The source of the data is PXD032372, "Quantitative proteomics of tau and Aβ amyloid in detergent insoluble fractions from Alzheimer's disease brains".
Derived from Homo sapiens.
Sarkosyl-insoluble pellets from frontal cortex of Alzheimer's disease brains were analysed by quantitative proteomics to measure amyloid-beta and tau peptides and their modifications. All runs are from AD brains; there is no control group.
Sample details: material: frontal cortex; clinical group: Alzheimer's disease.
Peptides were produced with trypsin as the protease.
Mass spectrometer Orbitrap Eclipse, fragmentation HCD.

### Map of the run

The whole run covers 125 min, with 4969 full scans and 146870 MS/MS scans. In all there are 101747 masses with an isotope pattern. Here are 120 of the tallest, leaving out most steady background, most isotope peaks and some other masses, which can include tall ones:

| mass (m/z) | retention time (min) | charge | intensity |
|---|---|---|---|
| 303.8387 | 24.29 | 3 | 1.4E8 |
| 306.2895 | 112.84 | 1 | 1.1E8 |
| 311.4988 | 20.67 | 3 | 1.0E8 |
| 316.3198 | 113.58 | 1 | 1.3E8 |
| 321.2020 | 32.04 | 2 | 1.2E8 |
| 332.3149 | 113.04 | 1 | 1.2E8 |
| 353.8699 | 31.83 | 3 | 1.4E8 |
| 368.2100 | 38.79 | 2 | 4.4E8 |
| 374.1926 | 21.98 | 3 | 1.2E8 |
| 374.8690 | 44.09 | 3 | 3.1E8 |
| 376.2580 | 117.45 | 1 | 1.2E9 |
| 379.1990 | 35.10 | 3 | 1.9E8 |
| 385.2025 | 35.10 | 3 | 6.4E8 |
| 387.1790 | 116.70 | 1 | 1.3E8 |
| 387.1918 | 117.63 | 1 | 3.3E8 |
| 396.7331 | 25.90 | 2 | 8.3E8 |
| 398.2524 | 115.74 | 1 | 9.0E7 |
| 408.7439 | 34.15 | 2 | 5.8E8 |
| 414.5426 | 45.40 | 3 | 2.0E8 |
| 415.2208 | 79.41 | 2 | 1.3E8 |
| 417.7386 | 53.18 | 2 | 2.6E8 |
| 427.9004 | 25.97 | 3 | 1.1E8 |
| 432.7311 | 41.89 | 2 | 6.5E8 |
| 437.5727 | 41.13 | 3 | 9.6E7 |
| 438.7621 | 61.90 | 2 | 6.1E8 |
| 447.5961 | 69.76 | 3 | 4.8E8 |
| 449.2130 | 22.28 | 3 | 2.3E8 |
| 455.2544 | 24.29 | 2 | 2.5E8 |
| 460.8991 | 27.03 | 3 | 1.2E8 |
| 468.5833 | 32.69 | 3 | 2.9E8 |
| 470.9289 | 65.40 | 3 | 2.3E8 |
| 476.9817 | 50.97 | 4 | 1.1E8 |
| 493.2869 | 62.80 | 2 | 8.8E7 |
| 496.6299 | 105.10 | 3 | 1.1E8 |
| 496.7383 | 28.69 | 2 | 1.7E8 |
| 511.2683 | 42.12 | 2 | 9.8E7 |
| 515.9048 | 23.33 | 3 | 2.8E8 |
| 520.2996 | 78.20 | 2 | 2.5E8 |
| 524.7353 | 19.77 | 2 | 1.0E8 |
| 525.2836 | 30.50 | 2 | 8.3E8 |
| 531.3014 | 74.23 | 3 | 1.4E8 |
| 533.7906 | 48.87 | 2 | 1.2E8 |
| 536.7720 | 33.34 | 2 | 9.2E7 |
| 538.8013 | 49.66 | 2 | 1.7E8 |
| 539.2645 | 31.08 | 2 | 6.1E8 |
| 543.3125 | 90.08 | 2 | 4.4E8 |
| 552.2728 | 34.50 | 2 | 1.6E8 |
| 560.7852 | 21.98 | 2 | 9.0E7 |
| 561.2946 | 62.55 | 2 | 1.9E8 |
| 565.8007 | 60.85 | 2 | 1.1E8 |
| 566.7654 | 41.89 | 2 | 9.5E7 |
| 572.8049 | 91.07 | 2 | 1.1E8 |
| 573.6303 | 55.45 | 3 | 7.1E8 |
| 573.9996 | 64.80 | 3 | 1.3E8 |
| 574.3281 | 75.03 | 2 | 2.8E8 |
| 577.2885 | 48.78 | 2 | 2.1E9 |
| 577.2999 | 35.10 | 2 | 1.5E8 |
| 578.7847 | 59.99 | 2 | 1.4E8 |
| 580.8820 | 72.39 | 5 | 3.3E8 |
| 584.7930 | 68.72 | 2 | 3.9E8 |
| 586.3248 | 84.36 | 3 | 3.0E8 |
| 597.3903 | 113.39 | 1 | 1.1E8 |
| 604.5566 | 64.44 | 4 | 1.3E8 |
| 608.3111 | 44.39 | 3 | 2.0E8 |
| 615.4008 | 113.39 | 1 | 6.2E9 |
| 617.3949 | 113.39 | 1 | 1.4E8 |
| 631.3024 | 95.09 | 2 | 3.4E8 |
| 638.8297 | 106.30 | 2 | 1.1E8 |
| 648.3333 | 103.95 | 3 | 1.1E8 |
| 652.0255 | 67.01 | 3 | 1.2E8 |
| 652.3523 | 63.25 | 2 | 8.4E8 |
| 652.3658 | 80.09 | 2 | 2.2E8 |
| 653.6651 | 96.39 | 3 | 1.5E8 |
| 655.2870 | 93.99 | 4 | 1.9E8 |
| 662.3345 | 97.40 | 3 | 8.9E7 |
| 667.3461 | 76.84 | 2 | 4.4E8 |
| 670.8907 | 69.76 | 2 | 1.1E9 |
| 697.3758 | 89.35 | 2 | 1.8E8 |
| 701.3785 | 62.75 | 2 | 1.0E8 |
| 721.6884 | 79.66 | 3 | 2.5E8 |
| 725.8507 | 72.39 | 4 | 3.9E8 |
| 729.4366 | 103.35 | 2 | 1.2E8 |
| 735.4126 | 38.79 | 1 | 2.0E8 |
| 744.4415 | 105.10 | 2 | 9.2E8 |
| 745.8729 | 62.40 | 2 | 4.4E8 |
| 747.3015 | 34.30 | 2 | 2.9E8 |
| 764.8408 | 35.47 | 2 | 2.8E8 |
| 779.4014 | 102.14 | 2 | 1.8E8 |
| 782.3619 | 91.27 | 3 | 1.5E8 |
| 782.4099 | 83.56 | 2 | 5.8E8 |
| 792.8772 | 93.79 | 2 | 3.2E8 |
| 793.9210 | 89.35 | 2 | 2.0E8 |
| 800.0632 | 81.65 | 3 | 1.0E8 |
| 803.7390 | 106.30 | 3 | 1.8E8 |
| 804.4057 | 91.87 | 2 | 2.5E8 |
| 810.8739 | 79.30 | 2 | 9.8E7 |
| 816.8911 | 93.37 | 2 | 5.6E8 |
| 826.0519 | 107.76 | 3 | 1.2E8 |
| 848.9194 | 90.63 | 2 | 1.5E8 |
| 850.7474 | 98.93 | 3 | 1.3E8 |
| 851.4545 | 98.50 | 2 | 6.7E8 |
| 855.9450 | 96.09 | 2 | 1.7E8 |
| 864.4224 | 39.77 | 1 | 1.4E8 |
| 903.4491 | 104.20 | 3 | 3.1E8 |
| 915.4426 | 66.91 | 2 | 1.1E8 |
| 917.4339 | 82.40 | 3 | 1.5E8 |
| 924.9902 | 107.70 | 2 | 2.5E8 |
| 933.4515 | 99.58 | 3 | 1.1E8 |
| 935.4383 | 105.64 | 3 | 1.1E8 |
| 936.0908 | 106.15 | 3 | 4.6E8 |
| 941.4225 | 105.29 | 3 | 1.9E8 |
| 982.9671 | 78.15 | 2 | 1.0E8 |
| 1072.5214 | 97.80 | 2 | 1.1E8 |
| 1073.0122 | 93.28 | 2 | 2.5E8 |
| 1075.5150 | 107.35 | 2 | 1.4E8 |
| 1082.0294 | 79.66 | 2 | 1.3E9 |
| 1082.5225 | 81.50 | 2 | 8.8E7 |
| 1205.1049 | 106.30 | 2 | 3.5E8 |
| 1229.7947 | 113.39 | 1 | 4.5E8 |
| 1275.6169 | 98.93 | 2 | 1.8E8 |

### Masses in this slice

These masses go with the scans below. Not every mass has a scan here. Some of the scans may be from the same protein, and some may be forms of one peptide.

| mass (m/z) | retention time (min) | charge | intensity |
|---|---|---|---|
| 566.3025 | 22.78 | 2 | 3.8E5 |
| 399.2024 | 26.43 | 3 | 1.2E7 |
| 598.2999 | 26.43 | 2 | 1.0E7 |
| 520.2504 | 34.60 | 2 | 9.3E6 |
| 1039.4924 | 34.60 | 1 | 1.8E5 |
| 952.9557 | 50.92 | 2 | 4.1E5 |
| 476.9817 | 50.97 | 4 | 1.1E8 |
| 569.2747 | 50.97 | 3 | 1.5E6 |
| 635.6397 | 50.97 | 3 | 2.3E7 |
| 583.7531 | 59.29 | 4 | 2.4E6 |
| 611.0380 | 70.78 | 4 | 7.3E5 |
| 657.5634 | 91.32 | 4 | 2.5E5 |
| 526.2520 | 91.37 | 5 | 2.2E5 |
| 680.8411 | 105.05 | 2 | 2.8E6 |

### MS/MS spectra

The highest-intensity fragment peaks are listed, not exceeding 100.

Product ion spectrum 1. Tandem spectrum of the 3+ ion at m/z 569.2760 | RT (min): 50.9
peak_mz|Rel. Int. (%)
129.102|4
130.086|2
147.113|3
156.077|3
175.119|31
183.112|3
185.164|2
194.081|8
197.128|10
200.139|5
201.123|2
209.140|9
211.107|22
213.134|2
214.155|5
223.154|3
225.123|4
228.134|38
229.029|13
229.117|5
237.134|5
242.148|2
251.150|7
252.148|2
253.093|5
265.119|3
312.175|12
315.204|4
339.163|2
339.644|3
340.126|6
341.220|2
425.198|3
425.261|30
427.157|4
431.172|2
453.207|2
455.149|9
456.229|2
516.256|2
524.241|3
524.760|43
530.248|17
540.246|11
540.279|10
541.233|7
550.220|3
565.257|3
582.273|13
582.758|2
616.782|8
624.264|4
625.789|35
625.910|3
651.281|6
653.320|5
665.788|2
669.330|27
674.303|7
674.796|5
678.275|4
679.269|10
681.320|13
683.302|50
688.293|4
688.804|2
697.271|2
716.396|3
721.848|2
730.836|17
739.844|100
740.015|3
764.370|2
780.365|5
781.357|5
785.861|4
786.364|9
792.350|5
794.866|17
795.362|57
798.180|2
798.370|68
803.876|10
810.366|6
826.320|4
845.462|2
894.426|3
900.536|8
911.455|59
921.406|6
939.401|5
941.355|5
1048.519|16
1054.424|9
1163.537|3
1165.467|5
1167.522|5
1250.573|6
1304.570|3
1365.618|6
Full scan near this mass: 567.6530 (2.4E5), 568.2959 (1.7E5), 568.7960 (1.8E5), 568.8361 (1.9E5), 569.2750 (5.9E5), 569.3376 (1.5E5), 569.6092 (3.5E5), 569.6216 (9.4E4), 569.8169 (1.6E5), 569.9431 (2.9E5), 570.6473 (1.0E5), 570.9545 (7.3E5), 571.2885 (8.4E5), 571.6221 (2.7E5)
Marked peaks: 739.844 y12++, 798.370 y6, 911.455 y7, 795.362 b7, 683.302 y11++, 524.760 y8++, 228.134 b2, 625.789 y10++, 175.119 y1, 425.261 y3, 669.330 y5, 211.107 b2-NH3, 794.866 y13-H2O++, 730.836 y12-H2O++, 1048.519 y8, 582.273 y9++, 312.175 y2, 803.876 y13++, 455.149 internal DSDH, 616.782 y10-H2O++, 251.150 internal HL, 674.303 y11-H2O++, 340.126 internal SDH, 1250.573 y10, 780.365 y6-H2O, 674.796 y11-NH3++, 214.155 internal QL-CO, 229.117 internal LD, 253.093 internal DH, 200.139 a2, 894.426 y7-NH3, 223.154 internal HL-CO, 1163.537 y9, 341.220 b3, 201.123 internal LD-CO, 453.207 internal SDHL, 242.148 internal QL, 456.229 y7++, 213.134 y3++
Call: VQLDSDHLEEDIHR
Assignment confidence: 99%
Alternative assignments: none in contention
Source protein: Neurofilament medium polypeptide (NEFM, P07197)

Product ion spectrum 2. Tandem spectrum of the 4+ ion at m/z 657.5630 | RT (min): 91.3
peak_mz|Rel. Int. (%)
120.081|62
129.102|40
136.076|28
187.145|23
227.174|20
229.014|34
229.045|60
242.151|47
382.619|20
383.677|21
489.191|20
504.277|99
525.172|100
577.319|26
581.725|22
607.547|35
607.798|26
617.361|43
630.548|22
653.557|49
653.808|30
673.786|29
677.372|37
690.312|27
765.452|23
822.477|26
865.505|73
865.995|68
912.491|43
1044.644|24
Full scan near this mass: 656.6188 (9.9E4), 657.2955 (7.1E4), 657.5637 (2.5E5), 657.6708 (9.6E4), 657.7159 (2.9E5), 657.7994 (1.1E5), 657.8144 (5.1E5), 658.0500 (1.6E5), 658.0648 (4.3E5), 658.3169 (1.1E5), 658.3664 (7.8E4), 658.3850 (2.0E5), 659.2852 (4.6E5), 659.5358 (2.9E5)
Marked peaks: 525.172 b9++, 504.277 y4, 617.361 y5, 912.491 y8, 673.786 b12++, 577.319 y10++, 581.725 b10++, 382.619 b6++
Call: SNHEEEVADLLAQIQASHITVER with a calcium ion in place of two protons (+37.947 Da); the site is not settled
Assignment confidence: 40%
Alternative assignments: none in contention
Source protein: Neurofilament medium polypeptide (NEFM, P07197), if the peptide is right

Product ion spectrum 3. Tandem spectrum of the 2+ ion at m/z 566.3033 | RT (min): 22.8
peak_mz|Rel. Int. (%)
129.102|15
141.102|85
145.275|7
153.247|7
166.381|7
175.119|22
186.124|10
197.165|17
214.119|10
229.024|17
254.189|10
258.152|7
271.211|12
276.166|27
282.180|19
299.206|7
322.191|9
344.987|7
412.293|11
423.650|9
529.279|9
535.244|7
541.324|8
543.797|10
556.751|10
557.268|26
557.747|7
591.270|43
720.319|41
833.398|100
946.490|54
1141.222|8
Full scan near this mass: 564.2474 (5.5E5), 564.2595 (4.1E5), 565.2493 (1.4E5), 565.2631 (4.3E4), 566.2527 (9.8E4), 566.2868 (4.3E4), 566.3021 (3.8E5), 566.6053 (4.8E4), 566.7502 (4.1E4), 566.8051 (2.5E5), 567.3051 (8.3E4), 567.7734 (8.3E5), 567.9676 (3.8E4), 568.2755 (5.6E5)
Marked peaks: 833.398 y7, 946.490 y8, 591.270 y5, 720.319 y6, 276.166 y2, 175.119 y1, 282.180 b2-NH3, 271.211 a2, 412.293 b3, 186.124 b1, 541.324 b4, 258.152 y2-H2O, 299.206 b2
Call: [+57.0215]-KLLEGEETR
Assignment confidence: 60%
Alternative assignments: K[+57.0215]LLEGEETR, 30%
Localization is not certain.
Source protein: Neurofilament medium polypeptide (NEFM, P07197) (or a close relative)

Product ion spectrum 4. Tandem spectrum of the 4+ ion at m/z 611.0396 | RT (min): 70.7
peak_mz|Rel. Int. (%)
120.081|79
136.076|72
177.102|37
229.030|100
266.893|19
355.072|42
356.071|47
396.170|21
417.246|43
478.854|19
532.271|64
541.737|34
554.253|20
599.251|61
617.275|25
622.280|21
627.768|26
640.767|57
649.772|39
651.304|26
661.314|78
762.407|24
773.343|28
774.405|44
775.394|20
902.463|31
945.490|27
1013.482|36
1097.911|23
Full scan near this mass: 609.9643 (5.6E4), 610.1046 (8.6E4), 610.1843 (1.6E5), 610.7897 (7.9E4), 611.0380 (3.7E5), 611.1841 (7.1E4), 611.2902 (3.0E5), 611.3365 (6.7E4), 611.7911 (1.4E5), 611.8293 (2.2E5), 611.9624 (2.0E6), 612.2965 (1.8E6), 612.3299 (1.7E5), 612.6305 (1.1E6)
Marked peaks: 661.314 y5, 136.076 immonium Y, 532.271 y4, 599.251 b10++, 640.767 b11-H2O++, 774.405 y6, 417.246 y3, 649.772 b11++, 1013.482 y8-NH3, 541.737 b9++, 902.463 y7, 773.343 b7-H2O, 617.275 b5, 396.170 b7++
Call: HNHDLSSYQDTIQQLEN[+0.9840]ELR
Assignment confidence: 99%
Alternative assignments: none in contention
Source protein: Neurofilament medium polypeptide (NEFM, P07197)

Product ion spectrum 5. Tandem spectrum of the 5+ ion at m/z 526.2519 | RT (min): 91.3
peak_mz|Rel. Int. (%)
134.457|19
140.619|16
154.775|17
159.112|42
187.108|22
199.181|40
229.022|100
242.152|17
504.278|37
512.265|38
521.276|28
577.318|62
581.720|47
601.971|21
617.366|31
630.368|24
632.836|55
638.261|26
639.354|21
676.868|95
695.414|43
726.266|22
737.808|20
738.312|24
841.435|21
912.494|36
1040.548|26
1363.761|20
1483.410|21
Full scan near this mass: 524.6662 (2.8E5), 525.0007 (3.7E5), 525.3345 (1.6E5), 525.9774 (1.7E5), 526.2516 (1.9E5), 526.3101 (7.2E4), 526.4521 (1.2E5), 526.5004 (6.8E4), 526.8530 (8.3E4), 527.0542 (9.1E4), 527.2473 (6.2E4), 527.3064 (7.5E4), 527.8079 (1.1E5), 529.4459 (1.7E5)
Marked peaks: 676.868 y12++, 577.318 y10++, 632.836 y11-NH3++, 581.720 b10++, 512.265 y9-NH3++, 504.278 y4, 912.494 y8, 617.366 y5, 1040.548 y9, 638.261 b11++, 738.312 b13++ isotope, 726.266 b6, 737.808 b13++, 242.152 internal QI
Call: SNHEEEVADLLAQIQASHITVER and a calcium ion in place of two protons (+37.947 Da), position not fixed by the fragments
Assignment confidence: 40%
Alternative assignments: none in contention
Source protein: Neurofilament medium polypeptide (NEFM, P07197), if the peptide is right

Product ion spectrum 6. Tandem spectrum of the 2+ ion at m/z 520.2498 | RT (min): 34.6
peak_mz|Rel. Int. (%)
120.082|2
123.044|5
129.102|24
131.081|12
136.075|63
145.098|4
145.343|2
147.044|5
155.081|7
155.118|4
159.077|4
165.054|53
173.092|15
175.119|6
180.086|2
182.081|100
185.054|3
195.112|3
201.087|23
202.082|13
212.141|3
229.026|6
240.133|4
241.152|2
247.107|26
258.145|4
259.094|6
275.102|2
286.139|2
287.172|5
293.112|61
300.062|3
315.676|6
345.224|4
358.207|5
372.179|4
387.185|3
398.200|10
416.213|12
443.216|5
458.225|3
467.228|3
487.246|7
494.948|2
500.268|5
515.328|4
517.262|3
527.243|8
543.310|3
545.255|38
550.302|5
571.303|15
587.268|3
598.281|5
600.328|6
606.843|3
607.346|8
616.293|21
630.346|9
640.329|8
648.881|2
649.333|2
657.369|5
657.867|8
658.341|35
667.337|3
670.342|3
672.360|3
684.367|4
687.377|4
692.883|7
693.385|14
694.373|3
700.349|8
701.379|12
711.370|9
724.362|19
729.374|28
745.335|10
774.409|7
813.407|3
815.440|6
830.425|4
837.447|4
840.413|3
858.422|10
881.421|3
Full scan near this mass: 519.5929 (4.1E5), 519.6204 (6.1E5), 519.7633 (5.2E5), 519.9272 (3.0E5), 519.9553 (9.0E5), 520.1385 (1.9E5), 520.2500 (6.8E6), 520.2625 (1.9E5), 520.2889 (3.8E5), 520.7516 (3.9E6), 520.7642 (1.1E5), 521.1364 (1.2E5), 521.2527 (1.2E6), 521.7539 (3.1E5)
Marked peaks: 182.081 y1, 136.075 immonium Y, 293.112 y2-H2O, 545.255 b5, 658.341 b6, 729.374 b7, 201.087 internal AE, 173.092 internal AE-CO, 131.081 a2, 701.379 a7, 416.213 b4, 398.200 b4-H2O, 858.422 b8, 630.346 a6, 711.370 b7-H2O, 640.329 b6-H2O, 527.243 b5-H2O, 259.094 internal EE, 287.172 b3, 500.268 internal KEEI, 443.216 internal EEIA, 830.425 a8, 159.077 b2, 258.145 internal KE, 240.133 internal KE-H2O, 387.185 internal KEE, 458.225 internal AKEE, 517.262 a5, 881.421 y7, 840.413 b8-H2O
Call: SAKEEIAEY
Assignment confidence: 99%
Alternative assignments: none in contention
Source protein: Neurofilament medium polypeptide (NEFM, P07197)

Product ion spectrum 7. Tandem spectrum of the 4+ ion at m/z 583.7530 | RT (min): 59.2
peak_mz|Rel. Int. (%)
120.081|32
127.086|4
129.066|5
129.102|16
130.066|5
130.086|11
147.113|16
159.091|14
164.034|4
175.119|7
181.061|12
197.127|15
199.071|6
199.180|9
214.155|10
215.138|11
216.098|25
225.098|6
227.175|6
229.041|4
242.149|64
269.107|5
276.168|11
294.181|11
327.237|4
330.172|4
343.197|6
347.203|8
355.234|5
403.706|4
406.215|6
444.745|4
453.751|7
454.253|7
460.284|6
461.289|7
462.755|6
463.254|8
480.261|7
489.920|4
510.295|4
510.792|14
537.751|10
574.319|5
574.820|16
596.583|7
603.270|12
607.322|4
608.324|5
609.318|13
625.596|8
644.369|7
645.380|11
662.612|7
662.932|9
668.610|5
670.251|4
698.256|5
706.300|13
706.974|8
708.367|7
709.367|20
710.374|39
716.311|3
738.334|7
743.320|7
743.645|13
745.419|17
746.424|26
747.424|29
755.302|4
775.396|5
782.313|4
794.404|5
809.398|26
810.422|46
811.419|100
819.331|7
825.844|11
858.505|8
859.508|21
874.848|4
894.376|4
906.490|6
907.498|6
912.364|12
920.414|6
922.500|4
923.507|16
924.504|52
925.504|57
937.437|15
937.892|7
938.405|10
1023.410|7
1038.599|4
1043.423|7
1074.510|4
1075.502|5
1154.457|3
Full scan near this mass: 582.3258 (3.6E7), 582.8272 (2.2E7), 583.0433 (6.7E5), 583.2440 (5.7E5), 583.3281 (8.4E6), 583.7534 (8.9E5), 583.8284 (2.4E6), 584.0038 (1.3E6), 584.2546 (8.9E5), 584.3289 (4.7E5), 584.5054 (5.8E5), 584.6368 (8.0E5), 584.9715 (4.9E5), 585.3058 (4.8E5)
Marked peaks: 120.081 immonium F, 216.098 b2, 147.113 y1, 129.102 y1-H2O, 937.437 y7, 159.091 immonium W, 706.300 y17+++, 603.270 y9++, 294.181 y2, 130.086 y1-NH3, 276.168 y2-H2O, 825.844 y13++, 537.751 y8++, 625.596 y15+++, 480.261 y3, 937.892 y15++, 738.334 y5, 596.583 y14+++, 920.414 y7-NH3, 199.071 b2-NH3, 668.610 y16+++, 894.376 y14++, 1074.510 y8, 716.311 y11-NH3++
Call: SQLESHSDQN[+0.9840]MHQAEEWFK
Assignment confidence: 80%
Alternative assignments: SQLESHSDQ[+0.9840]NMHQAEEWFK, 15%
Localization is not certain.
Source protein: Neurofilament medium polypeptide (NEFM, P07197)

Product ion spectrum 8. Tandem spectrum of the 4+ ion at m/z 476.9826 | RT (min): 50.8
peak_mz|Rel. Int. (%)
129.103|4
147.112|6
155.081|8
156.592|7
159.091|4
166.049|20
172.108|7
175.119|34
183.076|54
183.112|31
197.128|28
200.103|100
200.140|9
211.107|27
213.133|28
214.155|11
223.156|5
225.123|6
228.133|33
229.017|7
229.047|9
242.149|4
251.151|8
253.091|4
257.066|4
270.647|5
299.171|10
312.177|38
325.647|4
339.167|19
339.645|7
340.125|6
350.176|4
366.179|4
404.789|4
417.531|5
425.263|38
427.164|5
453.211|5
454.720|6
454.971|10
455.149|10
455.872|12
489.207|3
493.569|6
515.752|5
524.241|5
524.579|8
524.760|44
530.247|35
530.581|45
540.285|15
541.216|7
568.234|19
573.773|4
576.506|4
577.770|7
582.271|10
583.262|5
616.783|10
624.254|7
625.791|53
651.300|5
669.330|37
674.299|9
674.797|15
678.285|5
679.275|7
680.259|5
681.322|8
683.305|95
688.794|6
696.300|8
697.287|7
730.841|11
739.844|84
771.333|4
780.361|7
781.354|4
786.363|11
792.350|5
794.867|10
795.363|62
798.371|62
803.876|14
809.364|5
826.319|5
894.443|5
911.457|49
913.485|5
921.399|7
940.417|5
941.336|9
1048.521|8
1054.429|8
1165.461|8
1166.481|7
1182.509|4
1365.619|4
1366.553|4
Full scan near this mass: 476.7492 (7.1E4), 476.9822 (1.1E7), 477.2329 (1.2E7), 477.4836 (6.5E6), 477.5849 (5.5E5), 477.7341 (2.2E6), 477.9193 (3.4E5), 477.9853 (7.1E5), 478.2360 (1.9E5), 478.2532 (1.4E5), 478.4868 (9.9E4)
Relative to scan 1, the neutral mass is about 199.10 Da heavier. The two peak together, so the shorter may have broken off the longer in the ion source. The peaks in common include scan 1's y6, y7, y8, y8++, y9++, y10++, y12++ and y13++.
Marked peaks: 200.103 b2, 739.844 y12++, 795.363 y13-NH3++, 798.371 y6, 183.076 b2-NH3, 625.791 y10++, 911.457 y7, 524.760 y8++, 312.177 y2, 425.263 y3, 669.330 y5, 175.119 y1, 228.133 internal QV, 213.133 y3++, 540.285 y4, 674.797 b12-NH3++, 803.876 y13++, 455.872 y11+++, 214.155 internal QL-CO, 730.841 y12-H2O++, 582.271 y9++, 794.867 y13-H2O++, 455.149 internal DSDH, 616.783 y10-H2O++, 299.171 b3, 200.140 internal QV-CO, 1048.521 y8, 251.151 internal HL, 780.361 y6-H2O, 156.592 y2++, 172.108 a2, 493.569 y12+++, 340.125 internal SDH, 417.531 y10+++, 453.211 internal SDHL, 223.156 internal HL-CO, 270.647 y4++, 515.752 y8-H2O++, 1365.619 b12, 253.091 internal DH, 242.149 internal QL, 781.354 y6-NH3, 350.176 y8+++, 366.179 internal DHL
Call: AQVQLDSDHLEEDIHR
Assignment confidence: 99%
Alternative assignments: none in contention
Source protein: Neurofilament medium polypeptide (NEFM, P07197)

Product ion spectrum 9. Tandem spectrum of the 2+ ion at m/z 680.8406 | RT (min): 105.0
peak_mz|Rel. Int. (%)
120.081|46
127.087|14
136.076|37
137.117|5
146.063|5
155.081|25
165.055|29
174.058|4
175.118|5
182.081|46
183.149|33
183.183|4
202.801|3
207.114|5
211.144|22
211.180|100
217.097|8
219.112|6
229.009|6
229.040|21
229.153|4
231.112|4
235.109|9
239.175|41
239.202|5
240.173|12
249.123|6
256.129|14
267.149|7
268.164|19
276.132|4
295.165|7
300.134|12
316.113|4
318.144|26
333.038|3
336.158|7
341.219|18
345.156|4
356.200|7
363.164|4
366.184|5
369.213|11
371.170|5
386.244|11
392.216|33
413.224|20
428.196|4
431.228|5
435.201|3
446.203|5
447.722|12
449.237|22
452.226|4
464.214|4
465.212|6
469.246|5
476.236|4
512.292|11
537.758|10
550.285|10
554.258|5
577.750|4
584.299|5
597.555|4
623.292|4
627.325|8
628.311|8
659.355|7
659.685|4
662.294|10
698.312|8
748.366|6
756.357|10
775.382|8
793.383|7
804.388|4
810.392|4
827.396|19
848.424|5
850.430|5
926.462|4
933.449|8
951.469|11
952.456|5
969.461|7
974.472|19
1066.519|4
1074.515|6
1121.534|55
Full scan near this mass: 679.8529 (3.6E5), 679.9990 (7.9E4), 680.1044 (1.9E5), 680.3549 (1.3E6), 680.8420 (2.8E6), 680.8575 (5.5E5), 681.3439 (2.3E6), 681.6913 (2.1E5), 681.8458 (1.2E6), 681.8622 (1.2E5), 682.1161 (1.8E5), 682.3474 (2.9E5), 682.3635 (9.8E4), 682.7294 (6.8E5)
Marked peaks: 182.081 y1, 120.081 immonium F, 136.076 immonium Y, 392.216 y3, 318.144 b3-H2O, 449.237 y4, 268.164 internal GPL, 256.129 internal TGP, 369.213 internal ITGP, 550.285 y5, 235.109 b2, 217.097 b2-H2O, 698.312 b7, 336.158 b3, 793.383 b8-H2O, 295.165 y2, 969.461 b10, 465.212 b4-H2O, 207.114 a2, 554.258 b5, 431.228 y4-H2O, 276.132 internal FAG, 363.164 internal FAGS, 1066.519 b11
Call: FSTFAGSITGPLY
Assignment confidence: 99%
Alternative assignments: none in contention
Source protein: Neurofilament medium polypeptide (NEFM, P07197)

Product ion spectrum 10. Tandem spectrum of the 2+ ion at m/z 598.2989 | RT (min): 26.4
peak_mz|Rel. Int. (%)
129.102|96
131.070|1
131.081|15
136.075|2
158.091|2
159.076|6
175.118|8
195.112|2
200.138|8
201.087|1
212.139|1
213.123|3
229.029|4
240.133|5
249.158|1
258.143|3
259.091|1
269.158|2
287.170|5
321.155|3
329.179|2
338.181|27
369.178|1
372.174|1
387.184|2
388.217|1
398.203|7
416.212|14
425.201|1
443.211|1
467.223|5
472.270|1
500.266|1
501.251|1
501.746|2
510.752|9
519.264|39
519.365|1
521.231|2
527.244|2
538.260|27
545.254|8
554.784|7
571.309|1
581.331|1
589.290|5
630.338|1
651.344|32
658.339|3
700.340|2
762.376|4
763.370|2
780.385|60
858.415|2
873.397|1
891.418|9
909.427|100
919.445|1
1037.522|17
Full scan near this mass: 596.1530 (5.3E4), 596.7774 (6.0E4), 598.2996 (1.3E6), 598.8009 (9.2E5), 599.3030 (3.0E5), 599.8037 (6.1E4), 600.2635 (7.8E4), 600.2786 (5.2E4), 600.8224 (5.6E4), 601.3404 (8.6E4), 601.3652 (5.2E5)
Against scan 6, the neutral mass is about 156.10 Da heavier. The peaks in common include scan 6's b2, b3, b4, b5, b6 and b8. Shifted by that mass: scan 6's y1 to 338.181 (y2 here), y7 to 1037.522 (y8 here).
Marked peaks: 909.427 y7, 780.385 y6, 519.264 y8++, 651.344 y5, 338.181 y2, 538.260 y4, 1037.522 y8, 131.081 a2, 416.212 b4, 510.752 y8-NH3++, 891.418 y7-H2O, 175.118 y1, 545.254 b5, 200.138 internal AK, 398.203 b4-H2O, 554.784 y9++, 159.076 b2, 467.223 y3, 287.170 b3, 240.133 internal KE-H2O, 589.290 precursor-H2O++, 762.376 y6-H2O, 321.155 y2-NH3, 658.339 b6, 258.143 internal KE, 527.244 b5-H2O, 858.415 b8, 136.075 immonium Y, 387.184 internal KEE, 521.231 y4-NH3, 269.158 b3-H2O, 158.091 y1-NH3, 329.179 internal AKE, 500.266 internal KEEI, 443.211 internal EEIA, 201.087 internal AE, 259.091 internal EE, 369.178 internal KEE-H2O, 388.217 a4, 372.174 internal EEI
Call: SAKEEIAEYR
Assignment confidence: 99%
Alternative assignments: none in contention
Source protein: Neurofilament medium polypeptide (NEFM, P07197)

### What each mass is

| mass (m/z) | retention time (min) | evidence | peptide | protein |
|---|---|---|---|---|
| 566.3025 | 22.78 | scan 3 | [+57.0215]-KLLEGEETR (site uncertain) | NEFM (or a close relative) |
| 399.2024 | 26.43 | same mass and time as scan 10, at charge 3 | SAKEEIAEYR | NEFM |
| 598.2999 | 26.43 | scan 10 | SAKEEIAEYR | NEFM |
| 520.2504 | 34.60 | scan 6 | SAKEEIAEY | NEFM |
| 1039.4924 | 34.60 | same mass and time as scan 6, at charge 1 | SAKEEIAEY | NEFM |
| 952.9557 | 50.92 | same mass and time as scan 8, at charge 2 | AQVQLDSDHLEEDIHR | NEFM |
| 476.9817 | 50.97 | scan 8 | AQVQLDSDHLEEDIHR | NEFM |
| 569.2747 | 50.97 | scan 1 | VQLDSDHLEEDIHR | NEFM |
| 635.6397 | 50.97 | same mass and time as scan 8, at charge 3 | AQVQLDSDHLEEDIHR | NEFM |
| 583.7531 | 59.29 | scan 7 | SQLESHSDQN[+0.9840]MHQAEEWFK (site uncertain) | NEFM |
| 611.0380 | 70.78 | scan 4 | HNHDLSSYQDTIQQLEN[+0.9840]ELR | NEFM |
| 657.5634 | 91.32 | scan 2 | SNHEEEVADLLAQIQASHITVER with a calcium ion in place of two protons (+37.947 Da) (unlocalised) (only a guess) | NEFM, if the peptide is right |
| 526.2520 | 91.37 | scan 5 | SNHEEEVADLLAQIQASHITVER and a calcium ion in place of two protons (+37.947 Da), position not fixed by the fragments (only a guess) | NEFM, if the peptide is right |
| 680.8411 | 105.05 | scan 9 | FSTFAGSITGPLY | NEFM |

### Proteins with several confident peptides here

- Scans 1, 3, 4, 6, 7, 8, 9 and 10: 8 peptides of Neurofilament medium polypeptide (NEFM, P07197). These scans cover residues 169-184, 275-293, 312-321, 352-371 and 403-424 of its 916 residues. 1 of the peptides could also come from a close relative. Scans 2 and 5 may belong here too.